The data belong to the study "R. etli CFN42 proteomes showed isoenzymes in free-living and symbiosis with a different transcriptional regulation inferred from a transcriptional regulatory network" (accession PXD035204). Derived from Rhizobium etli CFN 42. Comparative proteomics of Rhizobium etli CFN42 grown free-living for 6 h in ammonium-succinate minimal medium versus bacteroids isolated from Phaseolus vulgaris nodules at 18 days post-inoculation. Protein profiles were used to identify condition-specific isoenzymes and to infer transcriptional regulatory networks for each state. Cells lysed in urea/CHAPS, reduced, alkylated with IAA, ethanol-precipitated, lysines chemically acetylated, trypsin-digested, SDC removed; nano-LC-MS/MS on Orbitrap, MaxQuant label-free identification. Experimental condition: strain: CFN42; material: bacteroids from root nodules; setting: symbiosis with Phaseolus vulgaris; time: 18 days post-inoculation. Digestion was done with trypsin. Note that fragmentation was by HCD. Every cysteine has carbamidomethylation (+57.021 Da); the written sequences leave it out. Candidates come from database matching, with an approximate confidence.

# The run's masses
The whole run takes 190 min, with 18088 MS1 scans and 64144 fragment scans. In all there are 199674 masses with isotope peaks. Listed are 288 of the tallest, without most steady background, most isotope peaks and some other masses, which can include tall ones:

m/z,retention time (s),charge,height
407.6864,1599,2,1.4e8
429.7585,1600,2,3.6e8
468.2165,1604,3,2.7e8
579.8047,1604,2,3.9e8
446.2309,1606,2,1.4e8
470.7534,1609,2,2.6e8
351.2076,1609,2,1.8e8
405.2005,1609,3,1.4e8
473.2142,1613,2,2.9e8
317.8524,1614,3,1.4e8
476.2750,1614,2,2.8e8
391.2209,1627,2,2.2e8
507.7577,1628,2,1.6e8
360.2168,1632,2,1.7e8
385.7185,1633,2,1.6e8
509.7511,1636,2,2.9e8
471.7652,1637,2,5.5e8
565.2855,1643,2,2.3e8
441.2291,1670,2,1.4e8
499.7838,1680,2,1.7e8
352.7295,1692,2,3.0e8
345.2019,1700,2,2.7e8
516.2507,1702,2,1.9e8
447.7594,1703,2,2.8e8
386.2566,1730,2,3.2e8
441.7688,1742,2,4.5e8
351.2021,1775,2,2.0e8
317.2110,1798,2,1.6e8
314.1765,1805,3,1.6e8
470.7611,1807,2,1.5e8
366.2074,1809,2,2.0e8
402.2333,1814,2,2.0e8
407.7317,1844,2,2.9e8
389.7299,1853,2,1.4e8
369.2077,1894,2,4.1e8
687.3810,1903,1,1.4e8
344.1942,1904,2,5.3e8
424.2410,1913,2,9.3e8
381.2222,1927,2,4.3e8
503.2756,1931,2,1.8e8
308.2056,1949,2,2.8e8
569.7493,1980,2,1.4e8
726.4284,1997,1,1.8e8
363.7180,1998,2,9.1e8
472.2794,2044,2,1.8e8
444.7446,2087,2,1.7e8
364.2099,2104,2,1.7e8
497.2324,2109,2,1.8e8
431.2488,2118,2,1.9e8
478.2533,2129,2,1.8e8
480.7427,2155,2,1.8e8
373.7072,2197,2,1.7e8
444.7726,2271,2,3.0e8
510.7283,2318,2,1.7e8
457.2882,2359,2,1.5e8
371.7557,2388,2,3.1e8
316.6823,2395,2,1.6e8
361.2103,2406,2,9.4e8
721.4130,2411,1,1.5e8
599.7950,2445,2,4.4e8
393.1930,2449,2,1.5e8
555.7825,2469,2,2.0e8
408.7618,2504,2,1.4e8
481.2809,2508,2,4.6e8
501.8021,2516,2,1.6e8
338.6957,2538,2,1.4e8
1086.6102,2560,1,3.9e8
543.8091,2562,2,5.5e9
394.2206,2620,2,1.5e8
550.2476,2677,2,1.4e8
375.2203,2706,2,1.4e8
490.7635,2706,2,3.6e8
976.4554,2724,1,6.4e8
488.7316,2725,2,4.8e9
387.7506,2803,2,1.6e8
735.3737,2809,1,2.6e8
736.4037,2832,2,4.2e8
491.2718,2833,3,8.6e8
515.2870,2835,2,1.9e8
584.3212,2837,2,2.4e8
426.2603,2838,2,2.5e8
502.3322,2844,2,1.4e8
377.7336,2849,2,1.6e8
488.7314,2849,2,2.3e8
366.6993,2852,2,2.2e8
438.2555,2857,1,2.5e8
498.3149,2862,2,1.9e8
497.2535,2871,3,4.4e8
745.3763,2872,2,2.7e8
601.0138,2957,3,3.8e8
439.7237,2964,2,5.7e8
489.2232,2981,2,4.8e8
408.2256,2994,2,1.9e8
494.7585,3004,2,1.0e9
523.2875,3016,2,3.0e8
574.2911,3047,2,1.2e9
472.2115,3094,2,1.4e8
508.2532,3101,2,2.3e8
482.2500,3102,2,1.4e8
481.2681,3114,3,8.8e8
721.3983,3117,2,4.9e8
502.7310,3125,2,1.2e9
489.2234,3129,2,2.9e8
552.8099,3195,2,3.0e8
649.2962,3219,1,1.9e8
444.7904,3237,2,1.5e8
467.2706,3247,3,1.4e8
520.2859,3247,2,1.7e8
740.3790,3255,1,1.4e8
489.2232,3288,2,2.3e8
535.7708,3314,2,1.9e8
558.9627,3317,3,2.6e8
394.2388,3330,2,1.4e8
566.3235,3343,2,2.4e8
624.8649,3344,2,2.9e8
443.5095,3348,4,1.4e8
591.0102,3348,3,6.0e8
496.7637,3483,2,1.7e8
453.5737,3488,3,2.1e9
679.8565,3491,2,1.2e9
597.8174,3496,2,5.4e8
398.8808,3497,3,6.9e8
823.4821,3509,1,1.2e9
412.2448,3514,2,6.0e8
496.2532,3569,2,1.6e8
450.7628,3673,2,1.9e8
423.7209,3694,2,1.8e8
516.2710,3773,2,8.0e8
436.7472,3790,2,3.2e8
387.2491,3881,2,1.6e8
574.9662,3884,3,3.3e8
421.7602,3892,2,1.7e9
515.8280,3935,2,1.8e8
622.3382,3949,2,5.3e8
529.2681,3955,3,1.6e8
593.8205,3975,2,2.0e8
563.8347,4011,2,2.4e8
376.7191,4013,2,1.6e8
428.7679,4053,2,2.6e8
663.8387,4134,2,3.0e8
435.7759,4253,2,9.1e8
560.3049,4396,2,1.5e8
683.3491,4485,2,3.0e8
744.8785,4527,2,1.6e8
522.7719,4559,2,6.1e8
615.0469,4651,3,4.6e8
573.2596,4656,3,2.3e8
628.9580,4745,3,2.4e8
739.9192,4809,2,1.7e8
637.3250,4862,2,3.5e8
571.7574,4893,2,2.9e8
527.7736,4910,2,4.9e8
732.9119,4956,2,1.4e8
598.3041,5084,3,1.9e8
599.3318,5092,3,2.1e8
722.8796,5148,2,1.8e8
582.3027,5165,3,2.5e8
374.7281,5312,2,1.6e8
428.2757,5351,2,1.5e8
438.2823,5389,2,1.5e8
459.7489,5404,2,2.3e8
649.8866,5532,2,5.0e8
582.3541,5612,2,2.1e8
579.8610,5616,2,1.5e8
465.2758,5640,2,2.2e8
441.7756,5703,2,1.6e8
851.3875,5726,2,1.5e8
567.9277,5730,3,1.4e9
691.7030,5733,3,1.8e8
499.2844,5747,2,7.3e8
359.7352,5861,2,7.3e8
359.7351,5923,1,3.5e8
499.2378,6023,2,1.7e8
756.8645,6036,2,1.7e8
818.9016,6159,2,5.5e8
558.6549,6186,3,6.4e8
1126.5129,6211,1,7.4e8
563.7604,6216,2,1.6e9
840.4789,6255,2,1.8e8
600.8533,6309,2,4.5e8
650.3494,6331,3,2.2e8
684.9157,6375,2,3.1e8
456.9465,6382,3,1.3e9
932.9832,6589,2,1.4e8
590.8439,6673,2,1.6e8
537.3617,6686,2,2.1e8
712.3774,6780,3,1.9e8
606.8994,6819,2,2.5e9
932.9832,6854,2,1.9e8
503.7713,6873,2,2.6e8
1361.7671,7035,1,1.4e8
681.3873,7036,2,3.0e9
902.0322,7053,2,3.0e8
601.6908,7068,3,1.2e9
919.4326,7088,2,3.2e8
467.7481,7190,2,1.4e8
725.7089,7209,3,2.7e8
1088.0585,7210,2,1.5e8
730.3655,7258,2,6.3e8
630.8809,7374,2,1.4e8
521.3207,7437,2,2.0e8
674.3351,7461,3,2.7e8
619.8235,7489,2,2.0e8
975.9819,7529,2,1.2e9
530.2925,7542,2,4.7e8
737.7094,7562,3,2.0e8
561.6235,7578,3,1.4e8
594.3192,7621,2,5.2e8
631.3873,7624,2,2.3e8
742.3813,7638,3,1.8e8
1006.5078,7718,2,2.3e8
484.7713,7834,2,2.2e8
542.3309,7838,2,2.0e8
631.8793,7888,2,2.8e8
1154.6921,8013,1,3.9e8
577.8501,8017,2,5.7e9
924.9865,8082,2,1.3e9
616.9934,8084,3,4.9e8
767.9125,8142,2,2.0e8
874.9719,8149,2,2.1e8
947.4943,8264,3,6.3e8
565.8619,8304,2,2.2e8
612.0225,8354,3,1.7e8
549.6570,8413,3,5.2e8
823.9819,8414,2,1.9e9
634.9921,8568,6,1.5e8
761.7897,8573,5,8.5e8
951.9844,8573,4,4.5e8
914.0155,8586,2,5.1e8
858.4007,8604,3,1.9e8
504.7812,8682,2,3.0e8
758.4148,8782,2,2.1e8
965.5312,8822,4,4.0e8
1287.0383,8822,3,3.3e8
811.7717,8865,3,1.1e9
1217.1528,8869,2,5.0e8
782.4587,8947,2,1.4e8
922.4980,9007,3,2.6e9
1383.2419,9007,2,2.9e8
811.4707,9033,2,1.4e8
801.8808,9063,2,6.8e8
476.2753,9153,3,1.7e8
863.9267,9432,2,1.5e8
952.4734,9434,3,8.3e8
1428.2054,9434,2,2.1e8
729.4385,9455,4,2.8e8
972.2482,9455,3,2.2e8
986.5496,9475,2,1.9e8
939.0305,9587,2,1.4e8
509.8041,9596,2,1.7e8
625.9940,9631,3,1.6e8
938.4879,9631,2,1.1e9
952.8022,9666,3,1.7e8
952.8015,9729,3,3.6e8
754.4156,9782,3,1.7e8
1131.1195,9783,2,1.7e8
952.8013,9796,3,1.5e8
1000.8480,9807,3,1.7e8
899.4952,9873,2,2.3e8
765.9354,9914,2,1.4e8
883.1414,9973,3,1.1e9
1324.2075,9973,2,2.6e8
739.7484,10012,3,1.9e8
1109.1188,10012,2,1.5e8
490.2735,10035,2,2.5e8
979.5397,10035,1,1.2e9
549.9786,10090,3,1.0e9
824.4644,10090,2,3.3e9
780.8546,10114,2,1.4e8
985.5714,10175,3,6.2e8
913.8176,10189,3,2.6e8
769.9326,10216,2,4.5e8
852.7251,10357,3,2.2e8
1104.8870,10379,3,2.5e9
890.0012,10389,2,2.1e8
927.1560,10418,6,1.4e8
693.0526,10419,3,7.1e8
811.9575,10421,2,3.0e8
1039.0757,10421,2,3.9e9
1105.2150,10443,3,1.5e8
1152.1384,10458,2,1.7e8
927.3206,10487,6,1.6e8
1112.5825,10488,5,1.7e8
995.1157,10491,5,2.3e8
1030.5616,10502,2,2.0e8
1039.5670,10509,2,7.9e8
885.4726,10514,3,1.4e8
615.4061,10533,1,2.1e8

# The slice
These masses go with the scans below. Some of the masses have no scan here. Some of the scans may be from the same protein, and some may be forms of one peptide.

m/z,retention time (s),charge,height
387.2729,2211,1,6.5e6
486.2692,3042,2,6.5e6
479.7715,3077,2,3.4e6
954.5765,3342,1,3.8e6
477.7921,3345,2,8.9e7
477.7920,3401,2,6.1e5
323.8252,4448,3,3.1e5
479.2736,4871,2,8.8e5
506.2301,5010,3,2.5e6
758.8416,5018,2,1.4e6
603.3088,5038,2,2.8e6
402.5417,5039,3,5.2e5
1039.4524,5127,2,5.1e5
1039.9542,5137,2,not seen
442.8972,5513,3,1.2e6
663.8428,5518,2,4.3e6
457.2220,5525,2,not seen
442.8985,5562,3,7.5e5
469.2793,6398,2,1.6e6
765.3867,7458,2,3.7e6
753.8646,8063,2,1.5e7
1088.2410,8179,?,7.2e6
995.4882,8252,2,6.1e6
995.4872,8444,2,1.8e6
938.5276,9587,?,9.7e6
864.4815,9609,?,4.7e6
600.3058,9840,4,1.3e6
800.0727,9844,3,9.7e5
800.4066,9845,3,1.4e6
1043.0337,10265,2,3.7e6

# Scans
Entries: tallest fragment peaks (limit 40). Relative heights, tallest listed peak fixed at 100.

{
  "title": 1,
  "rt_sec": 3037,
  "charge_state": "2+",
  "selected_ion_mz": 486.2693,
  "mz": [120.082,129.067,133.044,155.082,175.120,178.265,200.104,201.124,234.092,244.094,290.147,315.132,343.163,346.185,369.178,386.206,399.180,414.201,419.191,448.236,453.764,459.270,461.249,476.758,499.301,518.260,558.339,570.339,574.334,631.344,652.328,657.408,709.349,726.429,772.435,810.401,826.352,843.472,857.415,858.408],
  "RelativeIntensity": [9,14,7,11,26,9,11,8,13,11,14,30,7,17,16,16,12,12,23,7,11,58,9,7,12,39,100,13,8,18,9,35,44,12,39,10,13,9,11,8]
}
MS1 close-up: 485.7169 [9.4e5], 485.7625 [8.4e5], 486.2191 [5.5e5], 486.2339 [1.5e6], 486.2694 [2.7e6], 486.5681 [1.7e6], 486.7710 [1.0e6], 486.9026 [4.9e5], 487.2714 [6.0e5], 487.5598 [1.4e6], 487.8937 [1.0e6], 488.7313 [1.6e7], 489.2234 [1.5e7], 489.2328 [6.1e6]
Plausible peptides:
* AGADVVINGR (0.99)
From: Probable 3-oxoacyl-[acyl-carrier protein] reductase protein (RHE_CH01048, Q2KBC9)
Marked peaks: 129.067 (b(2)), 175.120 (y(1)), 200.104 (b(3)), 244.094 (internal GAD), 315.132 (b(4)), 343.163 (internal GADV), 346.185 (y(3)), 386.206 (a(5)), 414.201 (b(5)), 459.270 (y(4)), 558.339 (y(5)), 657.408 (y(6)), 772.435 (y(7)), 843.472 (y(8))
Another precursor seems to contribute: FNHPNSEIVEDR [z=3] - 290.147 (y(2)), 399.180 (b(3)), 419.191 (y(3)), 518.260 (y(4)), 631.344 (y(5)), 826.352 (b(7))

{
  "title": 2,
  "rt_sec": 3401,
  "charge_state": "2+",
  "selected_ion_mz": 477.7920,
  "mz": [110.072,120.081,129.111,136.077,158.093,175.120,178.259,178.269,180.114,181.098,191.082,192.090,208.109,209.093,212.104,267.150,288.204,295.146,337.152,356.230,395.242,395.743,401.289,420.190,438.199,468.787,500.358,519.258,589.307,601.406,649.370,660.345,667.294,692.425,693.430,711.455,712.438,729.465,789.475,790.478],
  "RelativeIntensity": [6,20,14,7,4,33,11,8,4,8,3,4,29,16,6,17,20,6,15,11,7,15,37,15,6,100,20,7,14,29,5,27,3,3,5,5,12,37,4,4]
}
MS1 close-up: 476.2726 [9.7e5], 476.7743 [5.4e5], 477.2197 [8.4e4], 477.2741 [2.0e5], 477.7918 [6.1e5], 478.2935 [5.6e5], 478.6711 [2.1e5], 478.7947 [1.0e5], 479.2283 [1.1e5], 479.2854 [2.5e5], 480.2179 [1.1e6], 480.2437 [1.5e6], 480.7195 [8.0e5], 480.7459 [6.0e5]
Plausible peptides:
* QPQTVIIR (0.99)
From: Uncharacterized protein (RHE_PD00077, Q8KL06)
Marked peaks: 158.093 (y(1)-17), 175.120 (y(1)), 208.109 (b(2)-18), 209.093 (b(2)-17), 288.204 (y(2)), 337.152 (b(3)-17), 356.230 (y(6)-18^2), 401.289 (y(3)), 438.199 (b(4)-17), 468.787 (prec-18^2), 500.358 (y(4)), 601.406 (y(5)), 649.370 (b(6)-18), 711.455 (y(6)-18), 712.438 (y(6)-17), 729.465 (y(6))

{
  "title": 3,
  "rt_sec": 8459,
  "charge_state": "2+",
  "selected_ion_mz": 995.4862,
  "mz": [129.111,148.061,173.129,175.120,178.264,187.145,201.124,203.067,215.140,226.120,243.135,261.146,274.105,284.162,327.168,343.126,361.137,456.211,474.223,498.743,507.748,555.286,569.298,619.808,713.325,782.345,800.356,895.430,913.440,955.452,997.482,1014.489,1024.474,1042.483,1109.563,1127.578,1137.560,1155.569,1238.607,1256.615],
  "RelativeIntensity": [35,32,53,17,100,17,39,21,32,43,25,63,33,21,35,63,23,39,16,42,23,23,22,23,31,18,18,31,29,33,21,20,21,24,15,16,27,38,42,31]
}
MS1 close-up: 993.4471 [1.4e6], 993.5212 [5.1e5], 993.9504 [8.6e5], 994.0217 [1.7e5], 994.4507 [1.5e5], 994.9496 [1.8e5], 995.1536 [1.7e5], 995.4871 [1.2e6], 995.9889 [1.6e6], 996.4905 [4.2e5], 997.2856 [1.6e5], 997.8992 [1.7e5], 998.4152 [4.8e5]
Plausible peptides:
* LEPQTGGGSGASITISDASIE (0.90)
From: Uncharacterized protein (RHE_PD00077, Q8KL06)
Marked peaks: 148.061 (y(1)), 215.140 (a(2)), 243.135 (b(2)), 261.146 (y(2)), 274.105 (internal SDA), 327.168 (internal PQT), 361.137 (internal SDAS), 456.211 (internal EPQT), 569.298 (b(5)), 955.452 (b(11)), 1014.489 (a(12)), 1024.474 (b(12)-18), 1042.483 (b(12)), 1127.578 (a(13)), 1137.560 (b(13)-18), 1155.569 (b(13)), 1238.607 (b(14)-18), 1256.615 (b(14))

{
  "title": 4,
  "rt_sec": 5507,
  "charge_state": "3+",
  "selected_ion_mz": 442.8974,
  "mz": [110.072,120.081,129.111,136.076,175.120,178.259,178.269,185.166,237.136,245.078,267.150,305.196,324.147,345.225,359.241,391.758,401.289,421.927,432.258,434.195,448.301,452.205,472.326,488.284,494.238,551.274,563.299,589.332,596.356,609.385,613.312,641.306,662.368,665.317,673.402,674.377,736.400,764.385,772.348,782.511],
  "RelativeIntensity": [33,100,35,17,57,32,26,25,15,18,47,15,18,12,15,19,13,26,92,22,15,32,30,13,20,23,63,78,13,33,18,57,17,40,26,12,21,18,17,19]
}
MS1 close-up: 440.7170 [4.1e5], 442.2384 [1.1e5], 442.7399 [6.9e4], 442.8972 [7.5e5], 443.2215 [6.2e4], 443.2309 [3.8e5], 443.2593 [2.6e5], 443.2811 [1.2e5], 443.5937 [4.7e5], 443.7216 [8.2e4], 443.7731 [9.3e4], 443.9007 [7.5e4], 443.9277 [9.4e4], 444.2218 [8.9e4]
Plausible peptides:
* HWQVNVMSAVR (0.99)
From: Probable 3-oxoacyl-[acyl-carrier protein] reductase protein (RHE_CH01048, Q2KBC9)
Marked peaks: 110.072 (immonium H), 175.120 (y(1)), 324.147 (b(2)), 345.225 (y(3)), 432.258 (y(4)), 434.195 (b(3)-18), 452.205 (b(3)), 551.274 (b(4)), 563.299 (y(5)), 662.368 (y(6)), 665.317 (b(5)), 764.385 (b(6))

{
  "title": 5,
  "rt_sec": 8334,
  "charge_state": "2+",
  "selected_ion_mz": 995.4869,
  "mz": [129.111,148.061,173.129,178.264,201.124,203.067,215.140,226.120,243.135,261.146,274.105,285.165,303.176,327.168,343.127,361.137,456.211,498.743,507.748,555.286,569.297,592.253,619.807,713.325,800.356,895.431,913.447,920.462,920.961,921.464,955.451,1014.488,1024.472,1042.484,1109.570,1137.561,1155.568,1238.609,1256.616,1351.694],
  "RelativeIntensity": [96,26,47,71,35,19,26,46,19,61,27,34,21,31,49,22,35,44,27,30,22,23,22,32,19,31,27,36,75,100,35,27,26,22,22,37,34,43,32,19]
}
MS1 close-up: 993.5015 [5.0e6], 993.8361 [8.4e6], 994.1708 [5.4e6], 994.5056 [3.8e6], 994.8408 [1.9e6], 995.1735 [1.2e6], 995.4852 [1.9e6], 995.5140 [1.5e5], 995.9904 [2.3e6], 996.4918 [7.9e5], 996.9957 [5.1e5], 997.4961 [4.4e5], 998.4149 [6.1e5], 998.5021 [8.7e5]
Same precursor as scan 3, but 2 min earlier. The peaks in common include scan 3's b(2), b(5), b(11), b(12), b(13), b(14), y(1) and y(2).
Plausible peptides:
* LEPQTGGGSGASITISDASIE (0.90)
From: Uncharacterized protein (RHE_PD00077, Q8KL06)
Marked peaks: 148.061 (y(1)), 215.140 (a(2)), 243.135 (b(2)), 261.146 (y(2)), 274.105 (internal SDA), 327.168 (internal PQT), 361.137 (internal SDAS), 456.211 (internal EPQT), 569.297 (b(5)), 955.451 (b(11)), 1014.488 (a(12)), 1024.472 (b(12)-18), 1042.484 (b(12)), 1137.561 (b(13)-18), 1155.568 (b(13)), 1238.609 (b(14)-18), 1256.616 (b(14)), 1351.694 (b(15)-18)

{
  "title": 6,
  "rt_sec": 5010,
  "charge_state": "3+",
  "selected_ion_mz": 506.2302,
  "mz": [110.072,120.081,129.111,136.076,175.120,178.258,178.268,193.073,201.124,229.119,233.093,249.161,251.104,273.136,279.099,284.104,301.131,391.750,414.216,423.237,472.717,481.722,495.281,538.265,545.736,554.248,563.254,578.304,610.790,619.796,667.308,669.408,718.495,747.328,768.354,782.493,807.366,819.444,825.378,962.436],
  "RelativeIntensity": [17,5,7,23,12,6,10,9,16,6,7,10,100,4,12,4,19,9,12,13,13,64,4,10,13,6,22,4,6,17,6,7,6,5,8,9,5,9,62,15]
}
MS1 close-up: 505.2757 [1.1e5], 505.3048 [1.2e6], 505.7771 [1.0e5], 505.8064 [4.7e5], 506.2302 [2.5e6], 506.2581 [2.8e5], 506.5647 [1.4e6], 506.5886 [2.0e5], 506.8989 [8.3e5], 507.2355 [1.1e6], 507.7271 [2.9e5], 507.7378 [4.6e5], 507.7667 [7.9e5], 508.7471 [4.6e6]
Plausible peptides:
* DYIYHGTEDTFR (0.99)
From: Methyltransferase protein (RHE_CH00772, Q2KC50)
Marked peaks: 110.072 (immonium H), 120.081 (immonium F), 136.076 (immonium Y), 175.120 (y(1)), 251.104 (a(2)), 273.136 (internal YH-28), 279.099 (b(2)), 301.131 (internal YH), 414.216 (internal IYH), 423.237 (y(3)), 472.717 (y(8)-18^2), 481.722 (y(8)^2), 538.265 (y(4)), 554.248 (y(9)-18^2), 563.254 (y(9)^2), 610.790 (y(10)-18^2), 619.796 (y(10)^2), 667.308 (y(5)), 768.354 (y(6)), 807.366 (y(7)-18), 825.378 (y(7)), 962.436 (y(8))

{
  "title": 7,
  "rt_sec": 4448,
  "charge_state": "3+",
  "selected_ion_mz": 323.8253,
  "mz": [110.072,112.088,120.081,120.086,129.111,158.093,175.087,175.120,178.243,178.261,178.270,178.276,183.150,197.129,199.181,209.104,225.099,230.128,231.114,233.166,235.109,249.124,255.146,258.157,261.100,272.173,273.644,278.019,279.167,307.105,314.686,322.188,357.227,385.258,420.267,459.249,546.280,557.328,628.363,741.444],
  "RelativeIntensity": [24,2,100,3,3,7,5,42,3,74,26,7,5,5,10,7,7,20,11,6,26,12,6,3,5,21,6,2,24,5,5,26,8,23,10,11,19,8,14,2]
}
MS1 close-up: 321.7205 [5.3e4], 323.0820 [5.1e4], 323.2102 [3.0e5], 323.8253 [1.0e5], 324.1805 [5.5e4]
Plausible peptides:
* FEFSHFR (0.95)
From: Hypothetical conserved protein (RHE_PF00561, Q2JY87)
Marked peaks: 110.072 (immonium H), 112.088 (immonium R-17), 120.081 (immonium F), 158.093 (y(1)-17), 175.120 (y(1)), 225.099 (internal SH), 230.128 (y(3)^2), 235.109 (internal FS), 249.124 (a(2)), 273.644 (y(4)^2), 322.188 (y(2)), 459.249 (y(3)), 546.280 (y(4))

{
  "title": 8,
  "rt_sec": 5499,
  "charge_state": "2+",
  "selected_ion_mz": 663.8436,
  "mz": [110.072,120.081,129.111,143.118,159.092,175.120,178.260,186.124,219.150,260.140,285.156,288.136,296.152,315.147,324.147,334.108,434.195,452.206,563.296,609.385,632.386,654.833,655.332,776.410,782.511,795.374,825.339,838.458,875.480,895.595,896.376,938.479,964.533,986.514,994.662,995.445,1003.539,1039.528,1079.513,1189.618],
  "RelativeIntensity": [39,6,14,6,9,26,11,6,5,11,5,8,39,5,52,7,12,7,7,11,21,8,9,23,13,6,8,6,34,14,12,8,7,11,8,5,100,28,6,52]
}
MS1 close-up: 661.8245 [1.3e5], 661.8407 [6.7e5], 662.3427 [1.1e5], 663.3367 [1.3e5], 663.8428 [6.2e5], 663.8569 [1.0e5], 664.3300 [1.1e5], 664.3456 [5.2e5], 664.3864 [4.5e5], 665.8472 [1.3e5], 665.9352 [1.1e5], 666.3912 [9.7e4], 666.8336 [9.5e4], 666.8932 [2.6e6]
The same neutral mass as scan 4, at another charge and at about the same time. Recurring here: that scan's b(2), b(3), y(1) and y(5).
Plausible peptides:
* HWQVNVMSAVR (0.99)
From: Probable 3-oxoacyl-[acyl-carrier protein] reductase protein (RHE_CH01048, Q2KBC9)
Marked peaks: 110.072 (immonium H), 159.092 (immonium W), 175.120 (y(1)), 296.152 (a(2)), 315.147 (internal WQ), 324.147 (b(2)), 434.195 (b(3)-18), 452.206 (b(3)), 563.296 (y(5)), 654.833 (prec-18^2), 655.332 (prec-17^2), 776.410 (y(7)), 875.480 (y(8)), 986.514 (y(9)-17), 1003.539 (y(9)), 1189.618 (y(10))

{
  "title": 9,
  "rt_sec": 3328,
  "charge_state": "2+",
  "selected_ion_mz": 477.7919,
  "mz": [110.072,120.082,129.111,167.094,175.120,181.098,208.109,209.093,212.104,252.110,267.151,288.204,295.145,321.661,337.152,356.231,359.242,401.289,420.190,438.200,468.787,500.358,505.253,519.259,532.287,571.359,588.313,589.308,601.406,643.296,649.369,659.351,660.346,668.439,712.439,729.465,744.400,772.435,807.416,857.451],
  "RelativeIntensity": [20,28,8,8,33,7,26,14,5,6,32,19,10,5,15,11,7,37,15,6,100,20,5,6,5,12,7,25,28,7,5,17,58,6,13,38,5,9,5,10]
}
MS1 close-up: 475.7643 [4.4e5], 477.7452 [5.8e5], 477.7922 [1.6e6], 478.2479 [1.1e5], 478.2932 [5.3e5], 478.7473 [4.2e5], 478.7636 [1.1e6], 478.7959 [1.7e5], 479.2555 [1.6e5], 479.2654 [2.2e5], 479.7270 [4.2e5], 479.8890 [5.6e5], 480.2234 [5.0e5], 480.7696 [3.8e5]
Same precursor as scan 2. Shared peaks include scan 2's y(1), y(2), y(3), y(4), y(5) and y(6).
Plausible peptides:
* QPQTVIIR (0.99)
From: Uncharacterized protein (RHE_PD00077, Q8KL06)
Marked peaks: 175.120 (y(1)), 208.109 (b(2)-18), 209.093 (b(2)-17), 288.204 (y(2)), 337.152 (b(3)-17), 356.231 (y(6)-18^2), 401.289 (y(3)), 438.200 (b(4)-17), 468.787 (prec-18^2), 500.358 (y(4)), 601.406 (y(5)), 649.369 (b(6)-18), 712.439 (y(6)-17), 729.465 (y(6))

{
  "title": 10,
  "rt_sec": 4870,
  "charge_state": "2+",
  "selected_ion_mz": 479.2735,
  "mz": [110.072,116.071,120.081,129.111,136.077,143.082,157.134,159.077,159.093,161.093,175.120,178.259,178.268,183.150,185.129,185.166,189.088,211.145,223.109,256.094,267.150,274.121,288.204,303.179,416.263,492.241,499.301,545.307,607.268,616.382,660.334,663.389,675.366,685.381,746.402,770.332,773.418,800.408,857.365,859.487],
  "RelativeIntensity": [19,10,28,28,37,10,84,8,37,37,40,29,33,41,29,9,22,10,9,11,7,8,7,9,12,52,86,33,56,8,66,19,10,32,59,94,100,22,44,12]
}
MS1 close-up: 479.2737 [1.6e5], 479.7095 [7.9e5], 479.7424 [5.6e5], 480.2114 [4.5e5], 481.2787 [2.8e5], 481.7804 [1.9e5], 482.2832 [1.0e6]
Plausible peptides:
* AIIDEIQR (0.95)
From: Hypothetical conserved protein (RHE_PF00561, Q2JY87)
Marked peaks: 157.134 (a(2)), 175.120 (y(1)), 185.129 (b(2)), 303.179 (y(2)), 416.263 (y(3)), 545.307 (y(4)), 660.334 (y(5)), 773.418 (y(6))
Another precursor seems to contribute: TSYDWMR [z=2] - 189.088 (b(2)), 492.241 (y(3)), 607.268 (y(4)), 770.332 (y(5)), 857.365 (y(6))

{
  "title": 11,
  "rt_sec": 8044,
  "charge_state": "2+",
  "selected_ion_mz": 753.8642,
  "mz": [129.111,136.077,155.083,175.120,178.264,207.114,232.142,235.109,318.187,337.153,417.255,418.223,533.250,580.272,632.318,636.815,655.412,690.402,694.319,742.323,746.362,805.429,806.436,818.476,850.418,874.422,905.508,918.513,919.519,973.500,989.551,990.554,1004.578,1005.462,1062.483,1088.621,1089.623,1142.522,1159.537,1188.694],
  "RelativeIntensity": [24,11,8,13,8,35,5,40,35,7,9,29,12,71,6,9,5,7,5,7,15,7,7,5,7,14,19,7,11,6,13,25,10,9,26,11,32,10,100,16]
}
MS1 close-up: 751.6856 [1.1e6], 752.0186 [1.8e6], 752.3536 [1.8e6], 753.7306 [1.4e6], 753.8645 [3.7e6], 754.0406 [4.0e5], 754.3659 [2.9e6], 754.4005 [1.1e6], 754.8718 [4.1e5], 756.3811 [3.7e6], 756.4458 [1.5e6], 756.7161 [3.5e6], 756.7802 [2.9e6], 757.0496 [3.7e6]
Plausible peptides:
* AYLPGMQNVDWGR (0.99)
From: Probable 3-oxoacyl-[acyl-carrier protein] reductase protein (RHE_CH01048, Q2KBC9)
Marked peaks: 136.077 (immonium Y), 155.083 (internal PG), 175.120 (y(1)), 207.114 (a(2)), 232.142 (y(2)), 235.109 (b(2)), 418.223 (y(3)), 533.250 (y(4)), 580.272 (y(10)^2), 632.318 (y(5)), 636.815 (y(11)^2), 746.362 (y(6)), 874.422 (y(7)), 1005.462 (y(8)), 1062.483 (y(9)), 1159.537 (y(10))

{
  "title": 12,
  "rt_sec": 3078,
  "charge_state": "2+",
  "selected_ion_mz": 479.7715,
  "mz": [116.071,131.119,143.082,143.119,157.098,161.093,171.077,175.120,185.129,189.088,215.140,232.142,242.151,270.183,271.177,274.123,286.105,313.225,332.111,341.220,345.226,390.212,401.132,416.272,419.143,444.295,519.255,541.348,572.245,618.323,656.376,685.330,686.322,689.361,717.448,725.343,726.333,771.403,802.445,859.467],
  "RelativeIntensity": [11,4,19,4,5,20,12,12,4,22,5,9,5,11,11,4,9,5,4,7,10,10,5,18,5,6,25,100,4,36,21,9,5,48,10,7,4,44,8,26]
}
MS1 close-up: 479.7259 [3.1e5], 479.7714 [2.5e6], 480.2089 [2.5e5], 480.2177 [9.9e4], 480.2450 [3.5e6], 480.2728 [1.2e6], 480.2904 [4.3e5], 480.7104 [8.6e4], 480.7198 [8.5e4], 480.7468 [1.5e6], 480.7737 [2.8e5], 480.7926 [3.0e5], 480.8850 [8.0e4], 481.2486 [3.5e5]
Plausible peptides:
* VGLAVESQR (0.99)
From: Methyltransferase protein (RHE_CH00772, Q2KC50)
Marked peaks: 157.098 (b(2)), 175.120 (y(1)), 242.151 (internal GLA), 270.183 (b(3)), 313.225 (a(4)), 341.220 (b(4)), 390.212 (y(3)), 519.255 (y(4)), 618.323 (y(5)), 689.361 (y(6)), 802.445 (y(7)), 859.467 (y(8))
Another precursor seems to contribute: STDDPVLGR [z=2] - 189.088 (b(2)), 232.142 (y(2)), 345.226 (y(3)), 419.143 (b(4)), 444.295 (y(4)), 541.348 (y(5)), 656.376 (y(6)), 771.403 (y(7))

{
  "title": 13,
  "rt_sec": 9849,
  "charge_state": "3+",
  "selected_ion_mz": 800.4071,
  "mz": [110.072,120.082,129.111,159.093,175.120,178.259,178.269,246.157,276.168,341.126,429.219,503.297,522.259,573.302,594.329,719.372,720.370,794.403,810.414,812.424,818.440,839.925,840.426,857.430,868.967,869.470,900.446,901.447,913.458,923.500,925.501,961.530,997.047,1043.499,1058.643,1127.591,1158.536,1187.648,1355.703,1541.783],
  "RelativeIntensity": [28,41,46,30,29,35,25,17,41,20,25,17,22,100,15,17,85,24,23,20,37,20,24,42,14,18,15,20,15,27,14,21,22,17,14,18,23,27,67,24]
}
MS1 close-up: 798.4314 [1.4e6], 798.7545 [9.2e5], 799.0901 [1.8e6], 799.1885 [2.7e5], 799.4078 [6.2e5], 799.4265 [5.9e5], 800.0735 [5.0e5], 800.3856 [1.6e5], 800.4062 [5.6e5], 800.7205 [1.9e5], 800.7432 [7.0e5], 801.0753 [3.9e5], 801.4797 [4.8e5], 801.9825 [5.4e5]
Plausible peptides:
* QARPDLELFGLDWHFPAETR with an M+1 precursor (0.99)
From: Methyltransferase protein (RHE_CH00772, Q2KC50)
Marked peaks: 110.072 (immonium H), 120.082 (immonium F), 159.093 (immonium W), 175.120 (y(1)), 276.168 (y(2)), 429.219 (y(7)^2), 522.259 (y(8)^2), 573.302 (y(5)), 720.370 (y(6)), 794.403 (prec-17^3), 810.414 (b(7)), 839.925 (b(14)^2), 840.426 (b(14)^2 M+1), 857.430 (y(7)), 913.458 (b(15)^2), 923.500 (b(8)), 1127.591 (b(10)), 1158.536 (y(9)), 1355.703 (b(12)), 1541.783 (b(13))

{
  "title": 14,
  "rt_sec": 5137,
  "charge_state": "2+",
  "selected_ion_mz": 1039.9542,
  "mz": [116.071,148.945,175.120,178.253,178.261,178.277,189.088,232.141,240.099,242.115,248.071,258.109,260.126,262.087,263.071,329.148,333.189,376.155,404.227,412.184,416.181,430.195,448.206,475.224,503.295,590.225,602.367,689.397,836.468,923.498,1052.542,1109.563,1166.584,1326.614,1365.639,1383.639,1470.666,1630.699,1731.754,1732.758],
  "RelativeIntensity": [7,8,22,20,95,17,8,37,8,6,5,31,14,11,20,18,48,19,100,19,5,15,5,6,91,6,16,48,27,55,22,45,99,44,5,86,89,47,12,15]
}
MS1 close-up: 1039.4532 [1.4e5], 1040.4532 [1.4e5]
Plausible peptides:
* STSATCSGCGGESFSVVATGR with an M+1 precursor (0.99)
From: Methyltransferase protein (RHE_CH00772, Q2KC50)
Marked peaks: 175.120 (y(1)), 189.088 (b(2)), 232.141 (y(2)), 242.115 (internal TSA-18), 248.071 (internal CS), 258.109 (b(3)-18), 260.126 (internal TSA), 262.087 (internal TC), 329.148 (b(4)-18), 333.189 (y(3)), 404.227 (y(4)), 430.195 (b(5)-18), 448.206 (b(5)), 503.295 (y(5)), 590.225 (b(6)-18), 602.367 (y(6)), 689.397 (y(7)), 836.468 (y(8)), 923.498 (y(9)), 1052.542 (y(10)), 1109.563 (y(11)), 1166.584 (y(12)), 1326.614 (y(13)), 1365.639 (y(14)-18), 1383.639 (y(14)), 1470.666 (y(15)), 1630.699 (y(16)), 1731.754 (y(17)), 1732.758 (y(17) M+1)

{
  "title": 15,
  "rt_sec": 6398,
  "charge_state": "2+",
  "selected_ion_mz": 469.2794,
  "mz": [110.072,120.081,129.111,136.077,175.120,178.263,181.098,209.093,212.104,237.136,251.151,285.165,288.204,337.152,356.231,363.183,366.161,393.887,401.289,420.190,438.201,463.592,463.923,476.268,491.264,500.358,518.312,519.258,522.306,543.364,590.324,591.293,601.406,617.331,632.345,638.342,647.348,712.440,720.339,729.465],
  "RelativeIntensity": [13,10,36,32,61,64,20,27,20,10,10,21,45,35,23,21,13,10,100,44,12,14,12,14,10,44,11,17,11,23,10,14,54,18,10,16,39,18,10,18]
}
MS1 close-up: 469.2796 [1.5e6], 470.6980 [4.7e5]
Against scan 9, this peptide measures about 17.02 Da lighter. The peaks in common include scan 9's y(1), y(2), y(3), y(4), y(5) and y(6).
Plausible peptides:
* [Gln->pyro-Glu]-QPQTVIIR (0.99)
From: Uncharacterized protein (RHE_PD00077, Q8KL06)
Marked peaks: 175.120 (y(1)), 181.098 (a(2)), 209.093 (b(2)), 288.204 (y(2)), 337.152 (b(3)), 356.231 (y(6)-18^2), 401.289 (y(3)), 420.190 (b(4)-18), 438.201 (b(4)), 500.358 (y(4)), 519.258 (b(5)-18), 601.406 (y(5)), 632.345 (b(6)-18), 712.440 (y(6)-17), 729.465 (y(6))

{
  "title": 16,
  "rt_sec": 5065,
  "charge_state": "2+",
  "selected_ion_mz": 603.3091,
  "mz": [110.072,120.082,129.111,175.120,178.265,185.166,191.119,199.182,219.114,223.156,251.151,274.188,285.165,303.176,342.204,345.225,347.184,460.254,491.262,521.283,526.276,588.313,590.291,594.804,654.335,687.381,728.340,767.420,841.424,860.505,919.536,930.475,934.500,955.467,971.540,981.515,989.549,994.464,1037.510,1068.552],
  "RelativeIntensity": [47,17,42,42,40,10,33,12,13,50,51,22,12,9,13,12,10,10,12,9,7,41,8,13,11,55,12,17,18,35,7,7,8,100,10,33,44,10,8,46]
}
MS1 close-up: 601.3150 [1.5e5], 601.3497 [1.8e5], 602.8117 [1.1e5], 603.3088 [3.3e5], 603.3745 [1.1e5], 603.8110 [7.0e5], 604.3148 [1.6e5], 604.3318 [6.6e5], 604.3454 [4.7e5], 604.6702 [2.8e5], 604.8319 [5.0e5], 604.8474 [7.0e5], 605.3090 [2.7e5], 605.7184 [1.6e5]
Plausible peptides:
* HLNLYNFER (0.99)
From: Methyltransferase protein (RHE_CH00772, Q2KC50)
Marked peaks: 110.072 (immonium H), 120.082 (immonium F), 175.120 (y(1)), 223.156 (a(2)), 251.151 (b(2)), 347.184 (b(3)-18), 728.340 (y(5)), 841.424 (y(6)), 955.467 (y(7)), 1068.552 (y(8))

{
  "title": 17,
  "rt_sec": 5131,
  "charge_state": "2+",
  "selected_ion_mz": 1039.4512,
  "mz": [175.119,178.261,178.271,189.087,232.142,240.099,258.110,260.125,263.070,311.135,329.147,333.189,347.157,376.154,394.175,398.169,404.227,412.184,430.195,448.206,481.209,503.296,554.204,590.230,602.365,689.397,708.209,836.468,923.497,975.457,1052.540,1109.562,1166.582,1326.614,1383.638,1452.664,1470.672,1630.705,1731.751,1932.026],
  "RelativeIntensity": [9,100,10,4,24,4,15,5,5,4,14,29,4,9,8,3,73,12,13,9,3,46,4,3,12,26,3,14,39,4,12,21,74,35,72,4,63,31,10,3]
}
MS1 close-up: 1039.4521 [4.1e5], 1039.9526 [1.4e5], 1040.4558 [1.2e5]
Plausible peptides:
* STSATCSGCGGESFSVVATGR (0.99)
From: Methyltransferase protein (RHE_CH00772, Q2KC50)
Marked peaks: 175.119 (y(1)), 189.087 (b(2)), 232.142 (y(2)), 258.110 (b(3)-18), 260.125 (internal TSA), 329.147 (b(4)-18), 333.189 (y(3)), 347.157 (b(4)), 404.227 (y(4)), 430.195 (b(5)-18), 448.206 (b(5)), 503.296 (y(5)), 590.230 (b(6)-18), 602.365 (y(6)), 689.397 (y(7)), 836.468 (y(8)), 923.497 (y(9)), 1052.540 (y(10)), 1109.562 (y(11)), 1166.582 (y(12)), 1326.614 (y(13)), 1383.638 (y(14)), 1452.664 (y(15)-18), 1470.672 (y(15)), 1630.705 (y(16)), 1731.751 (y(17))

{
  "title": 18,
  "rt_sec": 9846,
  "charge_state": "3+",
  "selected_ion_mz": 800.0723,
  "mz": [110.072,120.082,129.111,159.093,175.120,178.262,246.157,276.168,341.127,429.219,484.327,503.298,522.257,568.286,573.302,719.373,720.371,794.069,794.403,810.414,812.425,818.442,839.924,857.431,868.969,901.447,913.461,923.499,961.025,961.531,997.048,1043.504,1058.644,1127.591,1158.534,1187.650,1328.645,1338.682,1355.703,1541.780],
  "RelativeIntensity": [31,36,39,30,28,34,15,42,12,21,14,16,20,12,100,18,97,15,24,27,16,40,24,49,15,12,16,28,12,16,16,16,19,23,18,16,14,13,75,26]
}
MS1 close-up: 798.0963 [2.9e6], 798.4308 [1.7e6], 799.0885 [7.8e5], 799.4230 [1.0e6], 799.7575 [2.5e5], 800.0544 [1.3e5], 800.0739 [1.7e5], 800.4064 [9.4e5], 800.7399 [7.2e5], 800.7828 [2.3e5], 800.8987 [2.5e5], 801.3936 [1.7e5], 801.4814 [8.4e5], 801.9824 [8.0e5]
Plausible peptides:
* QARPDLELFGLDWHFPAETR (0.99)
From: Methyltransferase protein (RHE_CH00772, Q2KC50)
Marked peaks: 110.072 (immonium H), 120.082 (immonium F), 159.093 (immonium W), 175.120 (y(1)), 276.168 (y(2)), 429.219 (y(7)^2), 522.257 (y(8)^2), 568.286 (b(5)), 573.302 (y(5)), 720.371 (y(6)), 794.069 (prec-18^3), 794.403 (prec-17^3), 810.414 (b(7)), 839.924 (b(14)^2), 857.431 (y(7)), 913.461 (b(15)^2), 923.499 (b(8)), 1043.504 (y(8)), 1127.591 (b(10)), 1158.534 (y(9)), 1328.645 (y(11)), 1338.682 (b(12)-17), 1355.703 (b(12)), 1541.780 (b(13))

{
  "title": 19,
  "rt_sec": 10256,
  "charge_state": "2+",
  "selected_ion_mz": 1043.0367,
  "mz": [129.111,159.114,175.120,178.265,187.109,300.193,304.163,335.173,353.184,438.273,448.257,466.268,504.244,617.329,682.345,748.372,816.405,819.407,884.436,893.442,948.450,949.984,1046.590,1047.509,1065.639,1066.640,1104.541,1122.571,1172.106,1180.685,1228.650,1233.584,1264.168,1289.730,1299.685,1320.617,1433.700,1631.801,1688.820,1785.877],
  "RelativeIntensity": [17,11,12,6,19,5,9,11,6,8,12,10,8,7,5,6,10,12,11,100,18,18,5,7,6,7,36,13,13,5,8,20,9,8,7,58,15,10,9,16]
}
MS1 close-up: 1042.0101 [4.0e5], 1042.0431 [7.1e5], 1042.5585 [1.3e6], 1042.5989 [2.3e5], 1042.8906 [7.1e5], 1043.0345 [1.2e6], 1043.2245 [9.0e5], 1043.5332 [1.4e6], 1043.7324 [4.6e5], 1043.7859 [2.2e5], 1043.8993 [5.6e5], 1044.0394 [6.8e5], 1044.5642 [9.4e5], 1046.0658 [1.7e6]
Plausible peptides:
* SVLPGPTLSEGVEAMLAEER (0.99)
From: Probable 3-oxoacyl-[acyl-carrier protein] reductase protein (RHE_CH01048, Q2KBC9)
Marked peaks: 159.114 (a(2)), 175.120 (y(1)), 187.109 (b(2)), 300.193 (b(3)), 304.163 (y(2)), 353.184 (internal PGPT), 466.268 (internal PGPTL), 504.244 (y(4)), 617.329 (y(5)), 748.372 (y(6)), 816.405 (y(15)^2), 819.407 (y(7)), 884.436 (y(17)-18^2), 893.442 (y(17)^2), 948.450 (y(8)), 949.984 (y(18)^2), 1047.509 (y(9)), 1104.541 (y(10)), 1233.584 (y(11)), 1320.617 (y(12)), 1433.700 (y(13)), 1631.801 (y(15)), 1688.820 (y(16)), 1785.877 (y(17))

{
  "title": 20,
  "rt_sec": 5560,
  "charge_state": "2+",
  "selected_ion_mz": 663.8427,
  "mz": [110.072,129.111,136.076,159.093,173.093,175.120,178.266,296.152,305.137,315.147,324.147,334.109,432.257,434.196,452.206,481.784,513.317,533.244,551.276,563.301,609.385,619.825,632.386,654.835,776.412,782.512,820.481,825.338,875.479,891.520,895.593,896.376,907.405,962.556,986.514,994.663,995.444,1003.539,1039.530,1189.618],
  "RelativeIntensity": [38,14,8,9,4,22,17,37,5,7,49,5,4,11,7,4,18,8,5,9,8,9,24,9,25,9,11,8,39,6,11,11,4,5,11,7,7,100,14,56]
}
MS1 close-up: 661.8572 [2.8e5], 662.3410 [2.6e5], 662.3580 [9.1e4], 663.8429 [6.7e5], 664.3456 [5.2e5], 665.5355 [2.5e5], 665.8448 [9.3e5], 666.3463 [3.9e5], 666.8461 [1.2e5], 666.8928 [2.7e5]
Same neutral mass as scan 4, in a different charge state. Shared peaks include that scan's b(2), b(3), b(4), y(1), y(4) and y(5).
Plausible peptides:
* HWQVNVMSAVR (0.99)
From: Probable 3-oxoacyl-[acyl-carrier protein] reductase protein (RHE_CH01048, Q2KBC9)
Marked peaks: 110.072 (immonium H), 159.093 (immonium W), 175.120 (y(1)), 296.152 (a(2)), 315.147 (internal WQ), 324.147 (b(2)), 432.257 (y(4)), 434.196 (b(3)-18), 452.206 (b(3)), 551.276 (b(4)), 563.301 (y(5)), 654.835 (prec-18^2), 776.412 (y(7)), 875.479 (y(8)), 986.514 (y(9)-17), 1003.539 (y(9)), 1189.618 (y(10))

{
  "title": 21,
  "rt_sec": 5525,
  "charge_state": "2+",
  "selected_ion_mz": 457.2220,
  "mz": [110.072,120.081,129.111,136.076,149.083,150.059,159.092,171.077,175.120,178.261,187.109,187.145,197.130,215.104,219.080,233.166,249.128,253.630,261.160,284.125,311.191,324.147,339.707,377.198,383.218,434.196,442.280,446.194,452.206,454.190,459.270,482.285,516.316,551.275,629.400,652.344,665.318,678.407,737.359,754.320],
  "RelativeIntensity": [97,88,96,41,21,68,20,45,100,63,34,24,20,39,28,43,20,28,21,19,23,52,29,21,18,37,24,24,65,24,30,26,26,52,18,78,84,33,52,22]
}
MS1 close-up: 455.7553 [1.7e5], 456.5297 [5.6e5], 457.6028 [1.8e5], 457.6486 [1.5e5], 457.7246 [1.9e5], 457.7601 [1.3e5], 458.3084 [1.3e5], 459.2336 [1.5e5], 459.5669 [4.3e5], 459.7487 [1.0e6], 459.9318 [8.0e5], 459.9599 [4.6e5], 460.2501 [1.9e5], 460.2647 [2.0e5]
Compared with scan 4, this peptide measures about 413.24 Da lighter. The peaks in common include scan 4's b(2), b(3), b(4) and b(5). Moved by the same mass: scan 4's y(5) to 150.059 (y(1) here), y(6) to 249.128 (y(2) here).
Plausible peptides:
* HWQVNVM (0.98)
From: Probable 3-oxoacyl-[acyl-carrier protein] reductase protein (RHE_CH01048, Q2KBC9)
Marked peaks: 110.072 (immonium H), 150.059 (y(1)), 159.092 (immonium W), 249.128 (y(2)), 324.147 (b(2)), 434.196 (b(3)-18), 452.206 (b(3)), 551.275 (b(4)), 665.318 (b(5))

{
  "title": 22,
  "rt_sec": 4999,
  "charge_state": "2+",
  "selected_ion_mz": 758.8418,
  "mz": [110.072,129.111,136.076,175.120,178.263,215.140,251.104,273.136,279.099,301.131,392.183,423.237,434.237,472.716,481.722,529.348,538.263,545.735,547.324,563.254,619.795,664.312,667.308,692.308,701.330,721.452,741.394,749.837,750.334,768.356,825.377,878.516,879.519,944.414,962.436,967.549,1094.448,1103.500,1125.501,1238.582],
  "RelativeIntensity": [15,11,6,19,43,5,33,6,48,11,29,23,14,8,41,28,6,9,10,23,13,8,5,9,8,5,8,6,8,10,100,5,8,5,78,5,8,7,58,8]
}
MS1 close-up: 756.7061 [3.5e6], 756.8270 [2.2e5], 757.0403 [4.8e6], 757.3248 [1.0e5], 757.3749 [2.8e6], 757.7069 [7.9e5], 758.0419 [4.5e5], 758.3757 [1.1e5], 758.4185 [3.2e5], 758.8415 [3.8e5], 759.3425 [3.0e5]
The same neutral mass as scan 6, at another charge and at about the same time. The peaks in common include that scan's y(4), y(5), y(6), y(7), y(8), y(8)^2, y(9)^2 and y(10)^2.
Plausible peptides:
* DYIYHGTEDTFR (0.99)
From: Methyltransferase protein (RHE_CH00772, Q2KC50)
Marked peaks: 110.072 (immonium H), 136.076 (immonium Y), 175.120 (y(1)), 251.104 (a(2)), 273.136 (internal YH-28), 279.099 (b(2)), 301.131 (internal YH), 392.183 (b(3)), 423.237 (y(3)), 472.716 (y(8)-18^2), 481.722 (y(8)^2), 538.263 (y(4)), 563.254 (y(9)^2), 619.795 (y(10)^2), 664.312 (a(5)), 667.308 (y(5)), 692.308 (b(5)), 701.330 (y(11)^2), 749.837 (prec-18^2), 750.334 (prec-17^2), 768.356 (y(6)), 825.377 (y(7)), 962.436 (y(8)), 1094.448 (b(9)), 1125.501 (y(9)), 1238.582 (y(10))

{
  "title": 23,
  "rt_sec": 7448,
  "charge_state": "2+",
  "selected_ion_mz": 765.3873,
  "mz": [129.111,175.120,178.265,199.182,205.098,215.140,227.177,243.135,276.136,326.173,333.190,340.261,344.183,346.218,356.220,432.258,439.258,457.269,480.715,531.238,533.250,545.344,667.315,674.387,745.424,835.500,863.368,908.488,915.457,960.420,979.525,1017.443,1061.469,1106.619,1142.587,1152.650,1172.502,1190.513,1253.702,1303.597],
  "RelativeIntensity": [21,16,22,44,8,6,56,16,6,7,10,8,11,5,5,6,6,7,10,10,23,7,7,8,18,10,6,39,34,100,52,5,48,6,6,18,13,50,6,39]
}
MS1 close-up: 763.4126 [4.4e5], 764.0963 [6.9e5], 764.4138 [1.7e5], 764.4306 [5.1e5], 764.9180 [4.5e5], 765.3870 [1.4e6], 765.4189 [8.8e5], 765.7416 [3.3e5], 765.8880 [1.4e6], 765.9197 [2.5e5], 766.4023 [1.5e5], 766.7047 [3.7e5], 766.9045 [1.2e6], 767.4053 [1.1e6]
Plausible peptides:
* ILIETPNTDGWDR (0.60)
* LLIETPNTDGWDR (0.35)
The sequence fits with Ile and with Leu.
From: Methyltransferase protein (RHE_CH00772, Q2KC50)
Marked peaks, taking the likeliest candidate: 175.120 (y(1)), 199.182 (a(2)), 215.140 (internal IE-28), 227.177 (b(2)), 243.135 (internal IE), 326.173 (internal IET-18), 340.261 (b(3)), 344.183 (internal IET), 356.220 (internal LIE), 457.269 (internal LIET), 480.715 (y(8)^2), 531.238 (y(9)^2), 533.250 (y(4)), 863.368 (y(7)), 960.420 (y(8)), 1061.469 (y(9)), 1172.502 (y(10)-18), 1190.513 (y(10)), 1303.597 (y(11))

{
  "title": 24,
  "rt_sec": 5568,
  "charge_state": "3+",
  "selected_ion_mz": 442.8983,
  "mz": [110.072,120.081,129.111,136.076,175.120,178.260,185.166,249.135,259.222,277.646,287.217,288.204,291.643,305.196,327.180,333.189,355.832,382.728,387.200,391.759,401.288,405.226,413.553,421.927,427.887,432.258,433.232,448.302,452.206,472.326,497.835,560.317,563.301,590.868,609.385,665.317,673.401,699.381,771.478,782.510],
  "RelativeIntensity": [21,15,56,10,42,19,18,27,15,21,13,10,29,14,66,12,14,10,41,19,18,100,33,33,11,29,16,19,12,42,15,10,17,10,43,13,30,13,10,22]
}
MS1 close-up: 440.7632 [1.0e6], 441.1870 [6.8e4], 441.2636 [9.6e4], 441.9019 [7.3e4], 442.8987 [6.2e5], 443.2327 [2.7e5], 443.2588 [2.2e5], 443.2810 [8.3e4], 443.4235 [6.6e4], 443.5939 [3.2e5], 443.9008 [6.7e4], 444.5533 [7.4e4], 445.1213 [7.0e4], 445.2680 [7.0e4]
The same neutral mass as scan 8, at another charge. Shared peaks include scan 8's b(3), y(1) and y(5).
Plausible peptides:
* HWQVNVMSAVR (0.90)
From: Probable 3-oxoacyl-[acyl-carrier protein] reductase protein (RHE_CH01048, Q2KBC9)
Marked peaks: 110.072 (immonium H), 175.120 (y(1)), 432.258 (y(4)), 452.206 (b(3)), 563.301 (y(5)), 665.317 (b(5))

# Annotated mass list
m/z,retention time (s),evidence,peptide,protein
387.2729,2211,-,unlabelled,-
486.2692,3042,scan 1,AGADVVINGR,Probable 3-oxoacyl-[acyl-carrier protein] reductase protein (Q2KBC9)
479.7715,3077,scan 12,VGLAVESQR,Methyltransferase protein (Q2KC50)
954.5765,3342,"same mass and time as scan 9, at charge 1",QPQTVIIR,Uncharacterized protein (Q8KL06)
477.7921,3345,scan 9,QPQTVIIR,Uncharacterized protein (Q8KL06)
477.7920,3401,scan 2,QPQTVIIR,Uncharacterized protein (Q8KL06)
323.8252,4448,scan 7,FEFSHFR,Hypothetical conserved protein (Q2JY87)
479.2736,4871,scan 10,AIIDEIQR,Hypothetical conserved protein (Q2JY87)
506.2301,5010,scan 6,DYIYHGTEDTFR,Methyltransferase protein (Q2KC50)
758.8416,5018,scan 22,DYIYHGTEDTFR,Methyltransferase protein (Q2KC50)
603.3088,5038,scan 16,HLNLYNFER,Methyltransferase protein (Q2KC50)
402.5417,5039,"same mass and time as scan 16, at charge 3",HLNLYNFER,Methyltransferase protein (Q2KC50)
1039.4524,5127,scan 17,STSATCSGCGGESFSVVATGR,Methyltransferase protein (Q2KC50)
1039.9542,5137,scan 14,STSATCSGCGGESFSVVATGR with an M+1 precursor,Methyltransferase protein (Q2KC50)
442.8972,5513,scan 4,HWQVNVMSAVR,Probable 3-oxoacyl-[acyl-carrier protein] reductase protein (Q2KBC9)
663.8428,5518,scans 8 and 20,HWQVNVMSAVR,Probable 3-oxoacyl-[acyl-carrier protein] reductase protein (Q2KBC9)
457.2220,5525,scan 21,HWQVNVM,Probable 3-oxoacyl-[acyl-carrier protein] reductase protein (Q2KBC9)
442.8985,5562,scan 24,HWQVNVMSAVR,Probable 3-oxoacyl-[acyl-carrier protein] reductase protein (Q2KBC9)
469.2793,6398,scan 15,[Gln->pyro-Glu]-QPQTVIIR,Uncharacterized protein (Q8KL06)
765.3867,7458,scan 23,ILIETPNTDGWDR (I or L uncertain),Methyltransferase protein (Q2KC50)
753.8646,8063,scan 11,AYLPGMQNVDWGR,Probable 3-oxoacyl-[acyl-carrier protein] reductase protein (Q2KBC9)
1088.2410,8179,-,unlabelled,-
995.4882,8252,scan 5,LEPQTGGGSGASITISDASIE,Uncharacterized protein (Q8KL06)
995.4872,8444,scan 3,LEPQTGGGSGASITISDASIE,Uncharacterized protein (Q8KL06)
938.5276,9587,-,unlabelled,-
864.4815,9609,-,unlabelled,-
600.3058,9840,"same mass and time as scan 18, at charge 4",QARPDLELFGLDWHFPAETR,Methyltransferase protein (Q2KC50)
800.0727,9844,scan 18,QARPDLELFGLDWHFPAETR,Methyltransferase protein (Q2KC50)
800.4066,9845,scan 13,QARPDLELFGLDWHFPAETR with an M+1 precursor,Methyltransferase protein (Q2KC50)
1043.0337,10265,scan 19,SVLPGPTLSEGVEAMLAEER,Probable 3-oxoacyl-[acyl-carrier protein] reductase protein (Q2KBC9)

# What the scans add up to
- Scans 1, 4, 8, 11, 19, 20, 21 and 24: 5 peptides of Probable 3-oxoacyl-[acyl-carrier protein] reductase protein (RHE_CH01048, Q2KBC9). These scans cover residues 30-39, 109-119, 123-135 and 181-200 of its 263 residues.
- Scans 2, 3, 5, 9 and 15: 2 peptides of Uncharacterized protein (RHE_PD00077, Q8KL06). These scans cover residues 123-151 of its 151 residues.
- Scans 6, 12, 13, 14, 16, 17, 18, 22 and 23: 6 peptides of Methyltransferase protein (RHE_CH00772, Q2KC50). These scans cover residues 11-43, 127-146, 203-215, 231-239 and 247-255 of its 320 residues.
- Scans 7 and 10: 2 peptides of Hypothetical conserved protein (RHE_PF00561, Q2JY87). These scans cover residues 57-64 and 310-316 of its 393 residues.